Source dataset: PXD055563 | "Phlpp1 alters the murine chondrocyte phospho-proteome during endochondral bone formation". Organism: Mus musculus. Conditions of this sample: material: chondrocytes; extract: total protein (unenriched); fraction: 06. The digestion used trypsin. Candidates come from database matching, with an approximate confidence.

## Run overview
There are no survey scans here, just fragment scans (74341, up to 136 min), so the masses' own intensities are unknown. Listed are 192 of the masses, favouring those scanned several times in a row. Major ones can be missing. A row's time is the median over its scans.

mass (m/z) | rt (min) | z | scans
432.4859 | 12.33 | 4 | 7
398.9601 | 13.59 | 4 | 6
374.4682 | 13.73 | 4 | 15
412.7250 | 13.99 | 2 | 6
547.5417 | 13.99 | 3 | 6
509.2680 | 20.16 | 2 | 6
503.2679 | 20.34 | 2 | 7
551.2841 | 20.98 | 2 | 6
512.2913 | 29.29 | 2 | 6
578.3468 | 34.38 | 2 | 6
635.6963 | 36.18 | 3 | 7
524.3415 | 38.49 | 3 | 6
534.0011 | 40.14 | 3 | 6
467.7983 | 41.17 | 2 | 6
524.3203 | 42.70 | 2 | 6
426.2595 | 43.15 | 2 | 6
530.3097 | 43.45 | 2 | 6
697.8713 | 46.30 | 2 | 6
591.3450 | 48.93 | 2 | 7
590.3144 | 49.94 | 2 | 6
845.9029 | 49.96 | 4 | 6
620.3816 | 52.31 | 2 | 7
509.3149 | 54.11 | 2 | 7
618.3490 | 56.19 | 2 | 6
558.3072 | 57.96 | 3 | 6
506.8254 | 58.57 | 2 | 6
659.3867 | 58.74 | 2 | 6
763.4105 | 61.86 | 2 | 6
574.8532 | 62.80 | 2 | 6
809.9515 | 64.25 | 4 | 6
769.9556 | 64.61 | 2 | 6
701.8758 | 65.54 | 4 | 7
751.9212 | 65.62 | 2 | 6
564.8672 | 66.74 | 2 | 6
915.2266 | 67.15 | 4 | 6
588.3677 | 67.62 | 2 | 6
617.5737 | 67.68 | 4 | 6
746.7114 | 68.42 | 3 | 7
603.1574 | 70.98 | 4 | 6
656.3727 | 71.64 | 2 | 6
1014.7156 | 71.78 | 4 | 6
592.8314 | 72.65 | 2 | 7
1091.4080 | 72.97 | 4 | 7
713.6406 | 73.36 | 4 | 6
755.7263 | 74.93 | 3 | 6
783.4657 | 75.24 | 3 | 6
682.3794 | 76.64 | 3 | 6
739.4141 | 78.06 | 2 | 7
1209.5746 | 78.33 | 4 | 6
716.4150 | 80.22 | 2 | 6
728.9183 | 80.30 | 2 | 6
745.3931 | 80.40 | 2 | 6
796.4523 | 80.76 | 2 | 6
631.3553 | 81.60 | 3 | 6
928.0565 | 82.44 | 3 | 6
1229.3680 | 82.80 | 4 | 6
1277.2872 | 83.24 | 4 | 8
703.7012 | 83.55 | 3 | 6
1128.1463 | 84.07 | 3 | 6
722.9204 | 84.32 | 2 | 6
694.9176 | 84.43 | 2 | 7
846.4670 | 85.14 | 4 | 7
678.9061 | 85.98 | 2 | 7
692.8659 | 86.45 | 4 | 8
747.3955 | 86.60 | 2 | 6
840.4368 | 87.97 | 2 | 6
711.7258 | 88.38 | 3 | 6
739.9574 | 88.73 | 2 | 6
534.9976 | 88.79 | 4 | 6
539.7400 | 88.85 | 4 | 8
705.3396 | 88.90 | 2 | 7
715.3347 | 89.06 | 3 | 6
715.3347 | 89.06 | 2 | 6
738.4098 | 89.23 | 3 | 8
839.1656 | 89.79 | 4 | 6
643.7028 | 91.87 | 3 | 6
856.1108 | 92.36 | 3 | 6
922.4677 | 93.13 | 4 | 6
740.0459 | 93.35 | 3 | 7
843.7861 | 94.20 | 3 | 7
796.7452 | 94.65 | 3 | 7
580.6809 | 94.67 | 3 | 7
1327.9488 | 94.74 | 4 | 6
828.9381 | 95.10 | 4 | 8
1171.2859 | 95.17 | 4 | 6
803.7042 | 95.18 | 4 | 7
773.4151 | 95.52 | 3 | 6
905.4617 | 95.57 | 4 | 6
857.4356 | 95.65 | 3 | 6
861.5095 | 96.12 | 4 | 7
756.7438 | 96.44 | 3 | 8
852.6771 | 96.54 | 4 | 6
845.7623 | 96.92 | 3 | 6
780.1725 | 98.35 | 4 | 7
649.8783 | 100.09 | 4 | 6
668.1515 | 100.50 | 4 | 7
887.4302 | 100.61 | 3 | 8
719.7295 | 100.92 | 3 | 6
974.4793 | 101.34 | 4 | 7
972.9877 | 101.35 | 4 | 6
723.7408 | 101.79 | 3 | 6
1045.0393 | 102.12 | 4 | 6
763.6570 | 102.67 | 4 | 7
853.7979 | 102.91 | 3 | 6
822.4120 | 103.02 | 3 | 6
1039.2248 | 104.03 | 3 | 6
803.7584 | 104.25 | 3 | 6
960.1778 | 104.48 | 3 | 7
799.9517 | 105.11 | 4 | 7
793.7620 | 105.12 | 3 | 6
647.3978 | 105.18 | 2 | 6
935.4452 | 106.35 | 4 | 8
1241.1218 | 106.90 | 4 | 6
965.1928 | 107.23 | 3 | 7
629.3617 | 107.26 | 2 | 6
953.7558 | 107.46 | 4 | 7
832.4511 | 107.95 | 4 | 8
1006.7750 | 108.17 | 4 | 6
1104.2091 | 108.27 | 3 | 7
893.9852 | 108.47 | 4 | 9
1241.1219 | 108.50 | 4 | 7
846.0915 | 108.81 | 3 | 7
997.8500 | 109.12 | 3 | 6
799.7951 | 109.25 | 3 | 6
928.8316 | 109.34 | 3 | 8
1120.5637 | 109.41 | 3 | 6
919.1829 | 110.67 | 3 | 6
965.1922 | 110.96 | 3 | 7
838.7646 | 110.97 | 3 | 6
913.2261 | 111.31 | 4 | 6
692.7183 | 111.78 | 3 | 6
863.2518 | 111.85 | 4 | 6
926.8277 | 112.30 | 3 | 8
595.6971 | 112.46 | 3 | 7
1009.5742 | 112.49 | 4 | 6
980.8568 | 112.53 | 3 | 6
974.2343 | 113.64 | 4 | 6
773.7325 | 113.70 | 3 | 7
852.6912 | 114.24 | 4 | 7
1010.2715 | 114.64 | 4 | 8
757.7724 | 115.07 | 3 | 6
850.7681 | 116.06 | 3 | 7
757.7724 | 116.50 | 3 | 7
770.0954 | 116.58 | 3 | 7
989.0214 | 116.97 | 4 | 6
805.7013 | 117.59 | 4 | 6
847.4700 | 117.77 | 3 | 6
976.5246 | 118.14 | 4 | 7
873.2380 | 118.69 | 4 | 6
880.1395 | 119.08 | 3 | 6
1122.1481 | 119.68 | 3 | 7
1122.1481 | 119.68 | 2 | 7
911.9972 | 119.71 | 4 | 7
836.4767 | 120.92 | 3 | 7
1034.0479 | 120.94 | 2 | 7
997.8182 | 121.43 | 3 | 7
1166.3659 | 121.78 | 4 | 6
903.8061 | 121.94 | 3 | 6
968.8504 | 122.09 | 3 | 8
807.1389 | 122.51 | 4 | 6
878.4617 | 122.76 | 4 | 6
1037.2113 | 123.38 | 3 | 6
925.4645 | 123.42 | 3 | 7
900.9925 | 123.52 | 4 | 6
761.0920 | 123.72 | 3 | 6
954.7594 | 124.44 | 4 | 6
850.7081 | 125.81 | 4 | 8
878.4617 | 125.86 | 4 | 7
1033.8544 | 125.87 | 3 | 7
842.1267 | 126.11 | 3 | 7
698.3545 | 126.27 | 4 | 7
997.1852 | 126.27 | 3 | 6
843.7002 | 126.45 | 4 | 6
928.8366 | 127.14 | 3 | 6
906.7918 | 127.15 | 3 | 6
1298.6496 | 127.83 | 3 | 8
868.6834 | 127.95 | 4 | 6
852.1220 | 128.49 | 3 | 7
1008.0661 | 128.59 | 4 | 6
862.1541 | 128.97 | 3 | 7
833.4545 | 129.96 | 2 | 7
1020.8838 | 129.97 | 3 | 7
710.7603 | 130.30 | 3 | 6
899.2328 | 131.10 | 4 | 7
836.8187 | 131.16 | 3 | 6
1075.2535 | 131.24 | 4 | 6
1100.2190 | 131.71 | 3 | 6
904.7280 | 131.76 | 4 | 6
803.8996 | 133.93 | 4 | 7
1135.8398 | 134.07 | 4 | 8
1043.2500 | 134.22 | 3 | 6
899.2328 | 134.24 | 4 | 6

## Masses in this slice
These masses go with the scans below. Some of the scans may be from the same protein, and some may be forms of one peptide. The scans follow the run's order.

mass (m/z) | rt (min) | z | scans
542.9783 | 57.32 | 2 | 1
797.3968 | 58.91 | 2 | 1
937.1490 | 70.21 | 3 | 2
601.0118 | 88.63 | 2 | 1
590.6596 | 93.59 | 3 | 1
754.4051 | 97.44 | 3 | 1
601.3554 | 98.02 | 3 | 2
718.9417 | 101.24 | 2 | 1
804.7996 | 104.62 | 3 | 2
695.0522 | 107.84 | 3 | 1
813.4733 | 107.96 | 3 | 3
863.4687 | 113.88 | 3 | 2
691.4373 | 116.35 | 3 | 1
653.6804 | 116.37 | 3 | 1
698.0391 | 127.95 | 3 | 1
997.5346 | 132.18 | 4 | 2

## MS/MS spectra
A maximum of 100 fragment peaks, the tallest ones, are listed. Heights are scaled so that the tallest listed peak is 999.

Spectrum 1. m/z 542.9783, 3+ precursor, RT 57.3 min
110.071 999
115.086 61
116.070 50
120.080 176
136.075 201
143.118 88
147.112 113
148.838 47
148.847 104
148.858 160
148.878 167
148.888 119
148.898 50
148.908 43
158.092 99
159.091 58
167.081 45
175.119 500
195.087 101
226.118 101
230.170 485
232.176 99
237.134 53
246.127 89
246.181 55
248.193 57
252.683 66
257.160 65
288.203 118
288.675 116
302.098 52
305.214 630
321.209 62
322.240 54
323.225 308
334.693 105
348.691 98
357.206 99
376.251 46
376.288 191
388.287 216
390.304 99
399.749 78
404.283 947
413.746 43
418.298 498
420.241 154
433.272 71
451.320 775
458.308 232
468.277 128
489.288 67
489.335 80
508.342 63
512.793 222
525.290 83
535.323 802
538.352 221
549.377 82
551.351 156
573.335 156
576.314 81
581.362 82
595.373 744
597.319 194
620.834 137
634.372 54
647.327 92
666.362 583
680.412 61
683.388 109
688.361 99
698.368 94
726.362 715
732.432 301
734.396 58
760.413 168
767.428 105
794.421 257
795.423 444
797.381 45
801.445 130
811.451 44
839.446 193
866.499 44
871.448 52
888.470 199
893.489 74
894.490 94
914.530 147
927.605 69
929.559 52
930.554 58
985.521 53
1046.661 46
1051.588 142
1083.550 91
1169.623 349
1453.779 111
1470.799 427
Matched peaks: y1 (175.119), y4 (458.308), y5 (573.335), y6 (688.361), y7 (801.445), y8 (914.530), y9 (1051.588), b2²⁺ (288.675), b3²⁺ (357.206), b4²⁺ (413.746), b7 (1169.623), b8²⁺ (620.834), y1-NH3 (158.092), y2-NH3 (257.160), b3-NH3²⁺ (348.691), b7-H2O²⁺ (576.314), Imm-H (110.071), cleaved tag (305.214)
Putative peptide: (+304.21)-RDHIIDDALVR
Chance of being right: 98%
From: Ubiquitin-protein ligase E3A (Ube3a, O08759)
Probable second peptide in the scan: (+304.21)-VMMQVHGSK(+304.21), charge 3, m/z 542.31; its peaks: y1 (451.320), b2 (535.323), y2 (538.352), y3 (595.373), b3 (666.362), y4 (732.432), b4 (794.421), b5 (893.489)

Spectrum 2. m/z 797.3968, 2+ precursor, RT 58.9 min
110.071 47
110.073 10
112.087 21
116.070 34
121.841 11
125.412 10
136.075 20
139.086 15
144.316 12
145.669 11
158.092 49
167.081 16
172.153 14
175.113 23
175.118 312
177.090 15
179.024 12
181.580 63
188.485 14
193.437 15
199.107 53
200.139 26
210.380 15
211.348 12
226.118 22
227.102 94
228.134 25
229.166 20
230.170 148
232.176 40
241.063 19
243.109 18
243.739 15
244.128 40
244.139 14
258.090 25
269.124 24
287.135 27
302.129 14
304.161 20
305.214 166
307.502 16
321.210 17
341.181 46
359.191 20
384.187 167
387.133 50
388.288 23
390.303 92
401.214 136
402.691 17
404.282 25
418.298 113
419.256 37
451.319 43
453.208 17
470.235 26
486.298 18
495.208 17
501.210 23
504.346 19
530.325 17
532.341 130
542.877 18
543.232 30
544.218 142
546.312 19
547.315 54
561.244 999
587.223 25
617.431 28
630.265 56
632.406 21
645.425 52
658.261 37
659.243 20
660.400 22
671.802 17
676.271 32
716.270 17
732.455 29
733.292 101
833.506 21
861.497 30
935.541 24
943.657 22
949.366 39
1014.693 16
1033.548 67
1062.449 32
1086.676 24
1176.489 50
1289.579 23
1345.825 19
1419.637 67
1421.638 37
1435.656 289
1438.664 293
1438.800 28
Matched peaks: y1 (175.118), y2 (304.161), y3 (401.214), y4 (561.244), y5 (676.271), y6 (733.292), y8 (949.366), y9 (1062.449), y10 (1176.489), b1 (418.298), b2 (532.341), b3 (645.425), b4 (732.455), b5 (861.497), b7 (1033.548), y1-NH3 (158.092), y2-NH3 (287.135), y3-NH3 (384.187), y4-H2O (543.232), y4-NH3 (544.218), y5-H2O (658.261), y5-NH3 (659.243), y6-NH3 (716.270), a1 (390.303), a2 (504.346), a3 (617.431), a5 (833.506), internal PE-CO (199.107), internal NI-CO (200.139), internal PE (227.102), internal NI (228.134), internal C(+57.02)P (258.090), internal C(+57.02)PE (387.133), Imm-R-NH3 (112.087), cleaved tag (305.214)
Putative peptide: (+304.21)-INISEGN(+0.98)C(+57.02)PER
Chance of being right: 99%
From: Poly(rC)-binding protein 1 (Pcbp1, P60335) (or a close relative)

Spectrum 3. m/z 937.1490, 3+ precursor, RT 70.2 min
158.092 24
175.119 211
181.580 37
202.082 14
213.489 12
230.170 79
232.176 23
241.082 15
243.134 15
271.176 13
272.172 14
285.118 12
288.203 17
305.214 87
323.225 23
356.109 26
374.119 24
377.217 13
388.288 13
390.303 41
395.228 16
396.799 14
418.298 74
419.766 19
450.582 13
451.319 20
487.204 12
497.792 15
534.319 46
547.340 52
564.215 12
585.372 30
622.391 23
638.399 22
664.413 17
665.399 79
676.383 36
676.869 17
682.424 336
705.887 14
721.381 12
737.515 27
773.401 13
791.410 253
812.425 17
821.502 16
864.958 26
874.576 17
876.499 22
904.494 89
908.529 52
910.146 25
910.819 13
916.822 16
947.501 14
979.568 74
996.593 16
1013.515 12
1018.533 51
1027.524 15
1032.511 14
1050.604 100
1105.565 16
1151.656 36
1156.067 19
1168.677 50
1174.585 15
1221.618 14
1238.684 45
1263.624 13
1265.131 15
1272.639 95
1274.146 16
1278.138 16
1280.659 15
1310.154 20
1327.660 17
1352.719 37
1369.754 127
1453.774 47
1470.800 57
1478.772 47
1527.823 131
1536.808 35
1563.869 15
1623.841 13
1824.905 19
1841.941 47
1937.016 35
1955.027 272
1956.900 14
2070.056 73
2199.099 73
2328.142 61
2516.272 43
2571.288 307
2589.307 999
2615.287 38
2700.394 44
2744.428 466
Matched peaks: y1 (175.119), y2 (288.203), y5 (585.372), y6 (682.424), y7²⁺ (419.766), y9 (996.593), y10²⁺ (534.319), y11 (1168.677), y13 (1369.754), y14 (1470.800), b1 (418.298), b2 (547.340), b3 (676.383), b4 (791.410), b5 (904.494), b6 (1018.533), b7 (1105.565), y1-NH3 (158.092), y2-NH3 (271.176), y6-H2O (664.413), y6-NH3 (665.399), y7-NH3 (821.502), y8-NH3 (908.529), y9-NH3 (979.568), y10-NH3 (1050.604), y11-NH3 (1151.656), y12-NH3 (1238.684), y13-NH3 (1352.719), y13-NH3²⁺ (676.869), y14-NH3 (1453.774), y18-CH4SO (1841.941), y19-CH4SO (1955.027), y20-CH4SO (2070.056), y21-CH4SO (2199.099), y22-CH4SO (2328.142), b4-H2O (773.401), b8-H2O (1174.585), a1 (390.303), a5 (876.499), internal EED-H2O (356.109), internal EED (374.119), internal PPVT (395.228), internal EEDI (487.204), cleaved tag (305.214)
Putative peptide: (+304.21)-LEEDINSSM(+15.99)TNSTAASRPPVTLR
Chance of being right: 99%
From: Poly(rC)-binding protein 1 (Pcbp1, P60335)

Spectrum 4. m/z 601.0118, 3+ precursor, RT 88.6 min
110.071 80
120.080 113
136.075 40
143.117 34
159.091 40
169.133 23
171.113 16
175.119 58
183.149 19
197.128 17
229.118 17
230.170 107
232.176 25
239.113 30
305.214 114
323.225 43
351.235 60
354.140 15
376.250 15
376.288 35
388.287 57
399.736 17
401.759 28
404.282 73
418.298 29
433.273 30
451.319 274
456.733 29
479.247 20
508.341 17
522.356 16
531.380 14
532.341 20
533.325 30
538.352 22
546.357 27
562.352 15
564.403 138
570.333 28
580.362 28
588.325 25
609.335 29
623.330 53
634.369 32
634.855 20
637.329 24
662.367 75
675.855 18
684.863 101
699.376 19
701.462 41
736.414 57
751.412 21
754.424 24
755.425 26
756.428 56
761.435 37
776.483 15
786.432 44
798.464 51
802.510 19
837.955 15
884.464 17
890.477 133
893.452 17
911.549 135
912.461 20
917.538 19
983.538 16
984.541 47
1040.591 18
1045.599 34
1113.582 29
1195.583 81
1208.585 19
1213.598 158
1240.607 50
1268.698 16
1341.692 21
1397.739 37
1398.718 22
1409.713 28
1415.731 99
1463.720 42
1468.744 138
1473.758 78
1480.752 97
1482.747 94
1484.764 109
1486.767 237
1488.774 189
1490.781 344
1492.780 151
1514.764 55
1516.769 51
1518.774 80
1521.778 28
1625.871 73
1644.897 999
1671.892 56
Matched peaks: y1 (451.319), y4 (798.464), y4²⁺ (399.736), y5 (911.549), y6 (1040.591), y7²⁺ (570.333), y8 (1268.698), y8²⁺ (634.855), y9 (1397.739), y9²⁺ (699.376), b1 (404.282), b2 (533.325), b3 (662.367), b4 (761.435), b5 (890.477), a1 (376.288), a3 (634.369), cleaved tag (305.214)
Putative peptide: (+304.21)-VEEVELPVEK(+304.21), carrying a sodium ion in place of a proton (+21.982 Da) at an undetermined site
Chance of being right: 90%
From: Protein arginine N-methyltransferase 1 (Prmt1, Q9JIF0) (or a close relative)

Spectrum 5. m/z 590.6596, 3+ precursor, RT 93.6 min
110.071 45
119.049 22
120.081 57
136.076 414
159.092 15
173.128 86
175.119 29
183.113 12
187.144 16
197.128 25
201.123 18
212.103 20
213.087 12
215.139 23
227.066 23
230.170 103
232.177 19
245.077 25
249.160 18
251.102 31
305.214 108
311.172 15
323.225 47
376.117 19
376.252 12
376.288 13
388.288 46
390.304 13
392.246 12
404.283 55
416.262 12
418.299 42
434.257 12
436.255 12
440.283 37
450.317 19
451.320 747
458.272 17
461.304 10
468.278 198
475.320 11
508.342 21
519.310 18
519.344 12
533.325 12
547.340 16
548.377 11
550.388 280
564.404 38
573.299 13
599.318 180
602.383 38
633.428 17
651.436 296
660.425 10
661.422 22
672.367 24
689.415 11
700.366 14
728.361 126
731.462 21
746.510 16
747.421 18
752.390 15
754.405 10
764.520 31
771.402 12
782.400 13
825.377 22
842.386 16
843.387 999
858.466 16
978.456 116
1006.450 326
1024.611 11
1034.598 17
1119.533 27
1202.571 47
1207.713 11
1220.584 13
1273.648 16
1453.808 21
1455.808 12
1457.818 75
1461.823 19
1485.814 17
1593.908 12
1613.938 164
Matched peaks: y1 (451.320), y2 (550.388), y3 (651.436), y4 (764.520), b1 (468.278), b2 (599.318), b3 (728.361), b4 (843.387), b5 (1006.450), b6 (1119.533), b7 (1220.584), y3-H2O (633.428), y4-H2O (746.510), b4-H2O (825.377), b7-H2O (1202.571), a1 (440.283), a3 (700.366), a5 (978.456), internal TV-CO (173.128), internal TV-H2O (183.113), internal LT-CO (187.144), internal LT-H2O (197.128), internal TV (201.123), internal LT (215.139), internal ED-H2O (227.066), internal ED (245.077), internal MED (376.117), Imm-Y (136.076), cleaved tag (305.214)
Putative peptide: (+304.21)-YMEDYLTVK(+304.21)
Chance of being right: 99%
From: Protein arginine N-methyltransferase 1 (Prmt1, Q9JIF0)

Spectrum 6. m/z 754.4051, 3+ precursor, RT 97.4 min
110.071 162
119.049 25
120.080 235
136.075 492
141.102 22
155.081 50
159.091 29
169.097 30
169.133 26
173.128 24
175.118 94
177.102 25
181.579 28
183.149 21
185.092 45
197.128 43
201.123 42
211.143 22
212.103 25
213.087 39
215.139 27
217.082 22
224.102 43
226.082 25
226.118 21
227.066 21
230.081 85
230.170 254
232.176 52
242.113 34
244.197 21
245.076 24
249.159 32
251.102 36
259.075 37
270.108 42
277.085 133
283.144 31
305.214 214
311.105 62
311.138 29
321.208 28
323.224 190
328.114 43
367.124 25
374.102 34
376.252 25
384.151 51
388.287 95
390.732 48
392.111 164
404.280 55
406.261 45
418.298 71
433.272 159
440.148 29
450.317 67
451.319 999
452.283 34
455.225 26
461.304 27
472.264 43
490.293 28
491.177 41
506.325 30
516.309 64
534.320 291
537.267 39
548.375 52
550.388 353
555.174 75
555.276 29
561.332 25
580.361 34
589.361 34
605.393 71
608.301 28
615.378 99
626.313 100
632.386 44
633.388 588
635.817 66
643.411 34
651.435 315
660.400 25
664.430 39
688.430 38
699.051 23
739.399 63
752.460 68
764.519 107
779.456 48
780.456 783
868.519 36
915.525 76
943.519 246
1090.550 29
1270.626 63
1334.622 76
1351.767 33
Relative to scan 5, this peptide measures about 491.24 Da heavier. Shared peaks include that scan's y1, y2, y3 and y4. Moved by the same mass: scan 5's b2 to 1090.550 (b6 here), b4 to 1334.622 (b8 here).
Matched peaks: y1 (451.319), y2 (550.388), y3 (651.435), y4 (764.519), b1 (433.272), b2 (534.320), b3 (633.388), b4 (780.456), b5 (943.519), b6 (1090.550), b8 (1334.622), b2-H2O (516.309), b3-H2O (615.378), b8-CH4SO (1270.626), a2 (506.325), a3 (605.393), a4 (752.460), a5 (915.525), internal TV-CO (173.128), internal LT-H2O (197.128), internal TV (201.123), internal LT (215.139), internal ED-CO (217.082), internal ED-H2O (227.066), internal ED (245.076), internal M(+15.99)E-H2O (259.075), internal M(+15.99)E (277.085), internal FY-CO (283.144), internal YM(+15.99) (311.105), internal FY (311.138), internal M(+15.99)ED-H2O (374.102), internal M(+15.99)ED (392.111), internal YM(+15.99)E (440.148), internal YM(+15.99)ED (555.174), Imm-F (120.080), Imm-Y (136.075), cleaved tag (305.214)
Putative peptide: (+304.21)-QTVFYM(+15.99)EDYLTVK(+304.21)
Chance of being right: 99%
From: Protein arginine N-methyltransferase 1 (Prmt1, Q9JIF0)

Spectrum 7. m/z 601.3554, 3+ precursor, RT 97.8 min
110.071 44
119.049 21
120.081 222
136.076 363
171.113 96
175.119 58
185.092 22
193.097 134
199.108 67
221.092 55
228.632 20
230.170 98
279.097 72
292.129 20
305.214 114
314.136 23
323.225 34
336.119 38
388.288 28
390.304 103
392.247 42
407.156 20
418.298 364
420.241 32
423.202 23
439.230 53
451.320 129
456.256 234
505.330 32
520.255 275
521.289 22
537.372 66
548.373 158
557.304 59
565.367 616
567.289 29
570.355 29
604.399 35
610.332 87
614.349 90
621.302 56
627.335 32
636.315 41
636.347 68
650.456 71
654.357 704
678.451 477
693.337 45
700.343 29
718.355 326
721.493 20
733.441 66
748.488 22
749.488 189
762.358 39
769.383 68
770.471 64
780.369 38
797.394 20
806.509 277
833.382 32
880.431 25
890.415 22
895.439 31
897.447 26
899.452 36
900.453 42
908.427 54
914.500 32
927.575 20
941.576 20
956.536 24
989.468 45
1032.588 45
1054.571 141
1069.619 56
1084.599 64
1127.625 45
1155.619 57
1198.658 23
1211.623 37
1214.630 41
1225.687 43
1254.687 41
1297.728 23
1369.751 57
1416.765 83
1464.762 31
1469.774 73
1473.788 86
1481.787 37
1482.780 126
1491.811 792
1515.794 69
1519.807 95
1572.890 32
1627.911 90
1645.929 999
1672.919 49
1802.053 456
Matched peaks: y1 (451.320), y2 (548.373), y4 (748.488), y6 (956.536), y7 (1069.619), y8 (1198.658), y9 (1297.728), b1 (392.247), b2 (505.330), b3 (604.399), b4 (733.441), b7 (1054.571), b8 (1155.619), b9 (1254.687), a8 (1127.625), precursor (1802.053), cleaved tag (305.214)
Putative peptide: (+304.21)-SLVEIADTVPK(+304.21) plus a sodium ion in place of a proton (+21.982 Da), site not determined
Chance of being right: 40%
From: Importin-5 (Ipo5, Q8BKC5) (or a close relative), if the peptide is right

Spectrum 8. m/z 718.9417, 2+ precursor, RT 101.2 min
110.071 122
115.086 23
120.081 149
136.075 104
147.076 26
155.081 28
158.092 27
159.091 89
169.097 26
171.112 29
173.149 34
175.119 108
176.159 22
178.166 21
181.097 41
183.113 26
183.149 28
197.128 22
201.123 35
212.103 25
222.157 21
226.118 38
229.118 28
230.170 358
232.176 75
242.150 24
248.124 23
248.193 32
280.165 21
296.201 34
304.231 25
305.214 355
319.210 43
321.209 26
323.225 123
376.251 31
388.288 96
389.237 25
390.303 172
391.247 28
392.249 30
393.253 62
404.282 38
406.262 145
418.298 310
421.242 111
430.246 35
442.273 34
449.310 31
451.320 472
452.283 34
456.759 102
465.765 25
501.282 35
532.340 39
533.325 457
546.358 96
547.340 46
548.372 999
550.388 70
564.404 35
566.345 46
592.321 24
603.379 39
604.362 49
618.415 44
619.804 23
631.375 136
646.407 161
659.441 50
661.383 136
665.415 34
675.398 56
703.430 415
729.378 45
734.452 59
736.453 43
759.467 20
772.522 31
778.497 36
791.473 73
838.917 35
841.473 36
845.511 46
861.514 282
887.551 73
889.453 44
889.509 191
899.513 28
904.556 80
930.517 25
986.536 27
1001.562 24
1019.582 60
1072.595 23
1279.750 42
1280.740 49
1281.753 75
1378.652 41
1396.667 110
Matched peaks: y1 (451.320), y2 (548.372), y3 (734.452), y4 (791.473), y5 (904.556), y6 (1019.582), b1 (418.298), b2 (533.325), b3 (646.407), b4 (703.430), b5 (889.509), a1 (390.303), a3 (618.415), a5 (861.514), internal LG (171.112), internal DL-CO (201.123), internal DL (229.118), Imm-W (159.091), cleaved tag (305.214)
Putative peptide: (+304.21)-LDLGWPK(+304.21)
Chance of being right: 99%
From: NHL repeat-containing protein 3 (Nhlrc3, Q8CCH2)

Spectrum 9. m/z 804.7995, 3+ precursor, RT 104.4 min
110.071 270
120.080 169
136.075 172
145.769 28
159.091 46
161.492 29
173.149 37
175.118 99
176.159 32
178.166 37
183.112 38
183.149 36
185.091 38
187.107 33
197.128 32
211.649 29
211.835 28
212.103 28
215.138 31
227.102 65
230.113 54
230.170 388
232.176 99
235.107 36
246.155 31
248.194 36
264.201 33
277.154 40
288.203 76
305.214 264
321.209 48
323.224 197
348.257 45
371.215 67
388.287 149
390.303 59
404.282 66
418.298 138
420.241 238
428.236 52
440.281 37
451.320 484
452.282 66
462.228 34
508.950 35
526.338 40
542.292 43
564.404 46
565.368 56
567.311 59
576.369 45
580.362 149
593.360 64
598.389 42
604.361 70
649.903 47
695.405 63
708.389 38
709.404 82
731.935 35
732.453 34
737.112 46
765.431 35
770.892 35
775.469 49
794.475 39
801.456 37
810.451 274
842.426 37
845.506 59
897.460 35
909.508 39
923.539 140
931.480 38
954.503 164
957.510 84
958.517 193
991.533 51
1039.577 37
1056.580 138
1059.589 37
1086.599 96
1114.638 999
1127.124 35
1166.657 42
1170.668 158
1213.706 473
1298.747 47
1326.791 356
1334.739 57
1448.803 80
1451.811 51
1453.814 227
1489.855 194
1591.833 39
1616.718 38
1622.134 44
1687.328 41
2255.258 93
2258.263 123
Matched peaks: y1 (451.320), y2 (580.362), y3 (709.404), y4 (810.451), y5 (923.539), y6 (1086.599), y8 (1298.747), b1 (420.241), b2 (567.311), b4 (1114.638), b5 (1213.706), b6 (1326.791), b7 (1489.855), internal LT-H2O (197.128), internal LT (215.138), internal IY (277.154), internal FK(+304.21)D (695.405), internal FK(+304.21)DV (794.475), Imm-F (120.080), Imm-Y (136.075), cleaved tag (305.214)
Putative peptide: (+304.21)-DFK(+304.21)DVIYLTEEK(+304.21)
Chance of being right: 99%
From: Ubiquitin-protein ligase E3A (Ube3a, O08759)

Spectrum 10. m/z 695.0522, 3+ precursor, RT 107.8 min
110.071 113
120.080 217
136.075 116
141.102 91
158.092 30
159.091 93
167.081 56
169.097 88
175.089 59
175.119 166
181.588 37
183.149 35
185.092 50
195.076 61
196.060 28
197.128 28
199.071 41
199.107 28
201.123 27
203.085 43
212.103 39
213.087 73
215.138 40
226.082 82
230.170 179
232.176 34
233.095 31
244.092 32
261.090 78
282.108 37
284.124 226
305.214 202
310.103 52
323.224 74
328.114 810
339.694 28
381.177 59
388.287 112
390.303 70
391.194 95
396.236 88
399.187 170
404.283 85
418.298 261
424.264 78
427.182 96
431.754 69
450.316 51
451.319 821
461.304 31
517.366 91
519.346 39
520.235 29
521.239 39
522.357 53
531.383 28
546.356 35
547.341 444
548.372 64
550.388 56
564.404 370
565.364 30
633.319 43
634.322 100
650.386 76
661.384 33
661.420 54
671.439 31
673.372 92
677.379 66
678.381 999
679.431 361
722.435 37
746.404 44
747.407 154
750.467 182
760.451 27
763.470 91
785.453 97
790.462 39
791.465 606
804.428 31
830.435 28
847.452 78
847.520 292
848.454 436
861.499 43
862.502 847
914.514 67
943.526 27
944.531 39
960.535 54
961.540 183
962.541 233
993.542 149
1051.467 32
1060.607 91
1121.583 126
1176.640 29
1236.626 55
Matched peaks: y1 (451.319), y2 (564.404), y3 (679.431), y4 (750.467), y5 (847.520), y5²⁺ (424.264), b1 (418.298), b2 (547.341), b3 (678.381), b4 (791.465), b5 (862.502), b6 (993.542), b8 (1236.626), y3-H2O (661.420), y6-NH3 (944.531), a1 (390.303), a2 (519.346), a3 (650.386), a4 (763.470), internal PA-CO (141.102), internal PA (169.097), internal AM-CO (175.089), internal AM (203.085), internal NP (212.103), internal EN-H2O (226.082), internal EM-CO (233.095), internal EN (244.092), internal EM (261.090), internal PAD (284.124), cleaved tag (305.214)
Putative peptide: (+304.21)-LEMIAMENPADLK(+304.21)
Chance of being right: 99%
From: Ubiquitin-protein ligase E3A (Ube3a, O08759)

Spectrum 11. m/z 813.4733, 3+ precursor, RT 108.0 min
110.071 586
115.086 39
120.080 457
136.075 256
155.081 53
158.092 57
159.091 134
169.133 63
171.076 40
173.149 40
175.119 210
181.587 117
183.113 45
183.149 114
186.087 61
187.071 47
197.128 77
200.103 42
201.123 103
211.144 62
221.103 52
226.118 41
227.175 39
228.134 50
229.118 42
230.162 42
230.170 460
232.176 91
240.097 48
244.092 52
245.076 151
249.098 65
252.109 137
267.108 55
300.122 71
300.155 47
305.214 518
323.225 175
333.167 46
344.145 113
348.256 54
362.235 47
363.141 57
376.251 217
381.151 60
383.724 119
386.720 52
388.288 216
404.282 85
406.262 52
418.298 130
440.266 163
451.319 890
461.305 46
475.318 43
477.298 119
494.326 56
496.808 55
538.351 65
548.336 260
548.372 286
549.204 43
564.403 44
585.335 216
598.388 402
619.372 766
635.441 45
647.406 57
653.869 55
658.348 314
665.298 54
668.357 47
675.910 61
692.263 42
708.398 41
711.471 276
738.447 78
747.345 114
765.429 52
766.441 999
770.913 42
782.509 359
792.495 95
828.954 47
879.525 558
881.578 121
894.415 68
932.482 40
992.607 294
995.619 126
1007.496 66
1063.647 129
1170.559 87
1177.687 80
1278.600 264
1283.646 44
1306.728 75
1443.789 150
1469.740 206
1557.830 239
Matched peaks: y1 (451.319), y2 (598.388), y3 (711.471), y4 (782.509), y5 (881.578), y6 (995.619), b1 (376.251), b2 (477.298), b3 (548.336), b4 (619.372), b5 (766.441), b6 (879.525), b7 (992.607), b8 (1063.647), b9 (1177.687), b10 (1306.728), b11 (1443.789), b12 (1557.830), b13²⁺ (828.954), b12-NH3²⁺ (770.913), a1 (348.256), a5 (738.447), internal AN-CO (158.092), internal AN (186.087), internal IL (227.175), internal NE (244.092), internal EH-H2O (249.098), internal HN (252.109), internal EH (267.108), internal NEH-H2O (363.141), internal NEH (381.151), Imm-H (110.071), Imm-F (120.080), cleaved tag (305.214)
Putative peptide: (+304.21)-ATAAFILANEHNVALFK(+304.21)
Chance of being right: 99%
From: Importin-5 (Ipo5, Q8BKC5)

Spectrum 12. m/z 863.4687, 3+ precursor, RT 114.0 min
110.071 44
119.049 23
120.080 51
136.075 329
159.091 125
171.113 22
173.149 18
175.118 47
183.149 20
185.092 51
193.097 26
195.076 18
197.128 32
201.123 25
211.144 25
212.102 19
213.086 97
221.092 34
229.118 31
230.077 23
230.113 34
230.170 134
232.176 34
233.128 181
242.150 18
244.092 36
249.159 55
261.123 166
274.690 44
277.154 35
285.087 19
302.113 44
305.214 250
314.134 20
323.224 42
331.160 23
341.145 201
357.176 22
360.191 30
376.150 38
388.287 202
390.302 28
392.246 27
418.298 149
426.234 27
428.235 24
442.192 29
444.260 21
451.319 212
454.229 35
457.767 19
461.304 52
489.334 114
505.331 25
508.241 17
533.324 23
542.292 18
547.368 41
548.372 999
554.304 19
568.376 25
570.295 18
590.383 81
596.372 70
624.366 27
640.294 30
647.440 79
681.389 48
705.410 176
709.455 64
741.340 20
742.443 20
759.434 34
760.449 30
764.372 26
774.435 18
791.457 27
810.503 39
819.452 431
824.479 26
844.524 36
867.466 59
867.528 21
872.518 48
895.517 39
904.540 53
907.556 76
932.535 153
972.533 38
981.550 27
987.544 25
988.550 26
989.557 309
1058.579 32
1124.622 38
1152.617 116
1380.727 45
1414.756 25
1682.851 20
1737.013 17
Matched peaks: y1 (451.319), y2 (548.372), y2²⁺ (274.690), y3 (647.440), y4 (810.503), y5 (907.556), b1 (418.298), b2 (489.334), b3 (590.383), b4 (705.410), b5 (819.452), b6 (932.535), b7 (989.557), b8 (1152.617), b10 (1380.727), b7-NH3 (972.533), a1 (390.302), a5 (791.457), a6 (904.540), a8 (1124.622), internal IG (171.113), internal DP-CO (185.092), internal GY-CO (193.097), internal VP (197.128), internal ID-CO (201.123), internal DP (213.086), internal GY (221.092), internal ID (229.118), internal DN (230.077), internal PY-CO (233.128), internal YI-CO (249.159), internal PY (261.123), internal YI (277.154), internal DW (302.113), internal PYV (360.191), internal DPY (376.150), Imm-Y (136.075), Imm-W (159.091), cleaved tag (305.214)
Putative peptide: (+304.21)-LATDNIGYIDWDPYVPK(+304.21)
Chance of being right: 99%
From: Proteasome activator complex subunit 4 (Psme4, Q5SSW2)

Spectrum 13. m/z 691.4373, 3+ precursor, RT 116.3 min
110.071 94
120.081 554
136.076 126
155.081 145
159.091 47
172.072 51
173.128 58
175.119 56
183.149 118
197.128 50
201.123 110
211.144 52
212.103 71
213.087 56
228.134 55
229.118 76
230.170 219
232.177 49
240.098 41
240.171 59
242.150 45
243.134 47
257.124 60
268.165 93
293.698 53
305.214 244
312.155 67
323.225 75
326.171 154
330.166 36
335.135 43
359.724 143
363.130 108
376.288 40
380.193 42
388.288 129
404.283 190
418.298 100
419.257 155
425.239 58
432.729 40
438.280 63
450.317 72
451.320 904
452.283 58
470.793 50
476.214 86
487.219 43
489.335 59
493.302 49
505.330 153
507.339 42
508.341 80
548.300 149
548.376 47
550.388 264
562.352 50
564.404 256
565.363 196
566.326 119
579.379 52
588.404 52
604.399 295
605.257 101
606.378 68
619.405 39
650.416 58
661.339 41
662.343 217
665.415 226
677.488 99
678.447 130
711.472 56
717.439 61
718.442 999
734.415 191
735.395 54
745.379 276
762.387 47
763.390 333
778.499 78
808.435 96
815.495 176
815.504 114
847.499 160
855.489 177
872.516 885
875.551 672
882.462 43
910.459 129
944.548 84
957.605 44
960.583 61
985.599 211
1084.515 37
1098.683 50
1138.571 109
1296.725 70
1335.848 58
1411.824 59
Matched peaks: y1 (451.320), y2 (550.388), y3 (665.415), y4 (778.499), y5 (875.551), y5²⁺ (438.280), b1 (404.283), b2 (505.330), b3 (604.399), b4 (718.442), b5 (815.495), b6 (872.516), b7 (985.599), b8 (1098.683), b6-NH3 (855.489), a1 (376.288), a7 (957.605), internal PG (155.081), internal TV-CO (173.128), internal PL-CO (183.149), internal VP (197.128), internal TV (201.123), internal PL (211.144), internal NP (212.103), internal LD (229.118), internal PGL (268.165), internal PLD (326.171), internal VPLD (425.239), cleaved tag (305.214)
Putative peptide: (+304.21)-VTVNPGLLVPLDVK(+304.21)
Chance of being right: 99%
Probable second peptide in the scan: (+304.21)-NFPALLNTGEFLK(+304.21), charge 3, m/z 691.41; its peaks: y2 (564.404), b2 (566.326), y3 (711.472), b4 (734.415), b5 (847.499), b6 (960.583)

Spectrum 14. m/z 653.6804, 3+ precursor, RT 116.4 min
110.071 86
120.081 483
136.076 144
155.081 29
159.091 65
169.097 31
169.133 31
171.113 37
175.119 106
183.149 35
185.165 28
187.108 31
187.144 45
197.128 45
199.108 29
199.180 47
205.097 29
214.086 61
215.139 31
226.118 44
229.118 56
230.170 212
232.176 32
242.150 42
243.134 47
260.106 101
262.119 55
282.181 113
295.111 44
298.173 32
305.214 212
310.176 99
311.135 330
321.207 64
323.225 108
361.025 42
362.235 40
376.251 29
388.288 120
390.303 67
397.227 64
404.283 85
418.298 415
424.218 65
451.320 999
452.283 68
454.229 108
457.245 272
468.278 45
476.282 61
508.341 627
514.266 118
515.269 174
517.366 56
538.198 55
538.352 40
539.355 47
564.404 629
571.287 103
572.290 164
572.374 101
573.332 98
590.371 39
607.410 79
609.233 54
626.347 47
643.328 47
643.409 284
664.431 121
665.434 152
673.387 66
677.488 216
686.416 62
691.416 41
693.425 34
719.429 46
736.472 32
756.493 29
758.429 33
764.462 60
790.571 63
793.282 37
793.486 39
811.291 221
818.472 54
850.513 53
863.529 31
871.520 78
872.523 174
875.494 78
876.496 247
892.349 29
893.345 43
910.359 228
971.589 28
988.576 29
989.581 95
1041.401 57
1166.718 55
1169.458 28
Matched peaks: y1 (451.320), y2 (564.404), y3 (677.488), y4 (790.571), b2 (295.111), b4 (538.198), b5 (609.233), b7 (811.291), b8 (910.359), b9 (1041.401), b10 (1169.458), b7-H2O (793.282), b8-H2O (892.349), Imm-F (120.081), cleaved tag (305.214)
Putative peptide: FM(+15.99)QDASDVMQLLLK(+304.21)
Chance of being right: 99%
From: Importin-5 (Ipo5, Q8BKC5)

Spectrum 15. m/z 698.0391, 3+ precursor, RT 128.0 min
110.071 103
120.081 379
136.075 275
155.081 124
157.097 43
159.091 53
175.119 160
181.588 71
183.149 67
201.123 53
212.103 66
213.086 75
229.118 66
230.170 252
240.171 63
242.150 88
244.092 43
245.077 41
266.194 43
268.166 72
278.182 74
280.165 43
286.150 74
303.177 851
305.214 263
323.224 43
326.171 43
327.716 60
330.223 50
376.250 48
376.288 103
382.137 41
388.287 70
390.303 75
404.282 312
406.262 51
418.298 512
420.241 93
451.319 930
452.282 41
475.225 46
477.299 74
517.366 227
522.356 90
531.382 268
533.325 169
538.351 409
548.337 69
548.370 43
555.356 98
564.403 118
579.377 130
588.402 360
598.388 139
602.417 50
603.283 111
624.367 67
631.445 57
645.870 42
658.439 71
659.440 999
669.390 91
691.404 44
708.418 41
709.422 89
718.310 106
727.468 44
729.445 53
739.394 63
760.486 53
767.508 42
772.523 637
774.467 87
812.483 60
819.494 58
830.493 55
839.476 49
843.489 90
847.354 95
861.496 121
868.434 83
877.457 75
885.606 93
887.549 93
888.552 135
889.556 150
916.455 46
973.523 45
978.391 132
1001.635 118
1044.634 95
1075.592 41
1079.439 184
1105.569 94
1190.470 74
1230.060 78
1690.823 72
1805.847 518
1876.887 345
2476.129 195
Matched peaks: y1 (175.119), y2 (303.177), y4 (475.225), y5 (603.283), y6 (718.310), y7 (847.354), y8 (978.391), y9 (1079.439), b1 (404.282), b2 (517.366), b3 (588.402), b4 (659.440), b5 (772.523), b6 (885.606), y2-NH3 (286.150), y10-NH3 (1190.470), a1 (376.288), a4 (631.445), cleaved tag (305.214)
Putative peptide: (+304.21)-VIAALLQTMEDQGN(+0.98)QR
Chance of being right: 99%
From: Importin-5 (Ipo5, Q8BKC5)

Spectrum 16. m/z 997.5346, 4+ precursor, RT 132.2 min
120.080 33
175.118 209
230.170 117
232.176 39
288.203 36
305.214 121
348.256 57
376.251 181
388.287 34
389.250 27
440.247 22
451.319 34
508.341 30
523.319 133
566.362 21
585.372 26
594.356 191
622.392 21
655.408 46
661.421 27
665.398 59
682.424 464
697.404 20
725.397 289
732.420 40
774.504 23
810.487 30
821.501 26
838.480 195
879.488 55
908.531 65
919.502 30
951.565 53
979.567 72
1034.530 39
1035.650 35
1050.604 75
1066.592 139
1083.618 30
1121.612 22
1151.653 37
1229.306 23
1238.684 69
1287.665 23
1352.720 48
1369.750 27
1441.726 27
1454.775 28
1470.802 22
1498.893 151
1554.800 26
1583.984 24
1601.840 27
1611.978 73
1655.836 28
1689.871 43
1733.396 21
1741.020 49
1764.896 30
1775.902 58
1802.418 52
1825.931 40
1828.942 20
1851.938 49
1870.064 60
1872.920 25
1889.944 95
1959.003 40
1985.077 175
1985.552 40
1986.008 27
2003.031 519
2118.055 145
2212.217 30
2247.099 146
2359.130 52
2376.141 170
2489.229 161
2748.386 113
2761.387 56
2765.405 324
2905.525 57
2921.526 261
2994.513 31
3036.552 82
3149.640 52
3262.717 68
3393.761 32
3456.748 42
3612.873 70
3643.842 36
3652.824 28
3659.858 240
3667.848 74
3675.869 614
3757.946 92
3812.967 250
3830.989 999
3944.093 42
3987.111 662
Relative to scan 3, the neutral mass is about 1177.68 Da heavier. The peaks in common include scan 3's y1, y2, y5, y6, y13 and y14.
Matched peaks: y1 (175.118), y2 (288.203), y3 (389.250), y5 (585.372), y6 (682.424), y13 (1369.750), y14 (1470.802), y15 (1601.840), y17 (1775.902), y18 (1889.944), y19 (2003.031), y20 (2118.055), y21 (2247.099), y22 (2376.141), y23 (2489.229), y24 (2921.526), y25 (3036.552), y27 (3262.717), y28 (3393.761), b1 (376.251), b2 (523.319), b3 (594.356), b4 (725.397), b5 (838.480), b6 (951.565), b7 (1066.592), b8 (1498.893), b9 (1611.978), b10 (1741.020), b11 (1870.064), b12 (1985.077), b14 (2212.217), y6-NH3 (665.398), y7-NH3 (821.501), y8-NH3 (908.531), y9-NH3 (979.567), y10-NH3 (1050.604), y11-NH3 (1151.653), y12-NH3 (1238.684), y13-NH3 (1352.720), y18-NH3 (1872.920), y19-NH3 (1986.008), y22-NH3 (2359.130), a1 (348.256), a3 (566.362), a4 (697.404), a5 (810.487), a9 (1583.984), precursor (3987.111), internal IDK(+304.21) (661.421), internal IIDK(+304.21) (774.504), Imm-F (120.080), cleaved tag (305.214)
Putative peptide: (+304.21)-AFAMIIDK(+304.21)LEEDINSSMTNSTAASRPPVTLR
Chance of being right: 99%
From: Poly(rC)-binding protein 1 (Pcbp1, P60335)

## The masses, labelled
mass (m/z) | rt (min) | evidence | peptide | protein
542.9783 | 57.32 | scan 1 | (+304.21)-RDHIIDDALVR | Ube3a
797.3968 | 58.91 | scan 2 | (+304.21)-INISEGN(+0.98)C(+57.02)PER | Pcbp1 (or a close relative)
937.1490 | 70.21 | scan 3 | (+304.21)-LEEDINSSM(+15.99)TNSTAASRPPVTLR | Pcbp1
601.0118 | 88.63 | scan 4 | (+304.21)-VEEVELPVEK(+304.21) with a sodium ion in place of a proton (+21.982 Da); the site is not settled | Prmt1 (or a close relative)
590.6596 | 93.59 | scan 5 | (+304.21)-YMEDYLTVK(+304.21) | Prmt1
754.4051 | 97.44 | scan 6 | (+304.21)-QTVFYM(+15.99)EDYLTVK(+304.21) | Prmt1
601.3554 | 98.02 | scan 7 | (+304.21)-SLVEIADTVPK(+304.21) plus a sodium ion in place of a proton (+21.982 Da), site not determined (only a guess) | Ipo5 (or a close relative), if the peptide is right
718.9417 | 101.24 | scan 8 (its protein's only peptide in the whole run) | (+304.21)-LDLGWPK(+304.21) | Nhlrc3 (rests on one peptide)
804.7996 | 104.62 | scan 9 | (+304.21)-DFK(+304.21)DVIYLTEEK(+304.21) | Ube3a
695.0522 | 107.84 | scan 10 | (+304.21)-LEMIAMENPADLK(+304.21) | Ube3a
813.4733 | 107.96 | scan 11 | (+304.21)-ATAAFILANEHNVALFK(+304.21) | Ipo5
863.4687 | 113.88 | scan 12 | (+304.21)-LATDNIGYIDWDPYVPK(+304.21) | Psme4
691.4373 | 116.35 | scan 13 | (+304.21)-VTVNPGLLVPLDVK(+304.21) | -
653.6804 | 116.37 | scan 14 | FM(+15.99)QDASDVMQLLLK(+304.21) | Ipo5
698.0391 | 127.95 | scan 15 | (+304.21)-VIAALLQTMEDQGN(+0.98)QR | Ipo5
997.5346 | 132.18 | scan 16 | (+304.21)-AFAMIIDK(+304.21)LEEDINSSMTNSTAASRPPVTLR | Pcbp1

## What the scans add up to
- Scans 1, 9 and 10: 3 peptides of Ubiquitin-protein ligase E3A (Ube3a, O08759). These scans cover residues 116-127 and 524-547 of its 870 residues.
- Scans 2, 3 and 16: 3 peptides of Poly(rC)-binding protein 1 (Pcbp1, P60335). These scans cover residues 47-57 and 71-101 of its 356 residues. 1 of the peptides could also come from a close relative.
- Scans 4, 5 and 6: 3 peptides of Protein arginine N-methyltransferase 1 (Prmt1, Q9JIF0). These scans cover residues 146-155 and 314-326 of its 371 residues. 1 of the peptides could also come from a close relative.
- Scans 11, 14 and 15: 3 peptides of Importin-5 (Ipo5, Q8BKC5). These scans cover residues 196-212, 442-457 and 573-586 of its 1097 residues. Scan 7 may belong here too.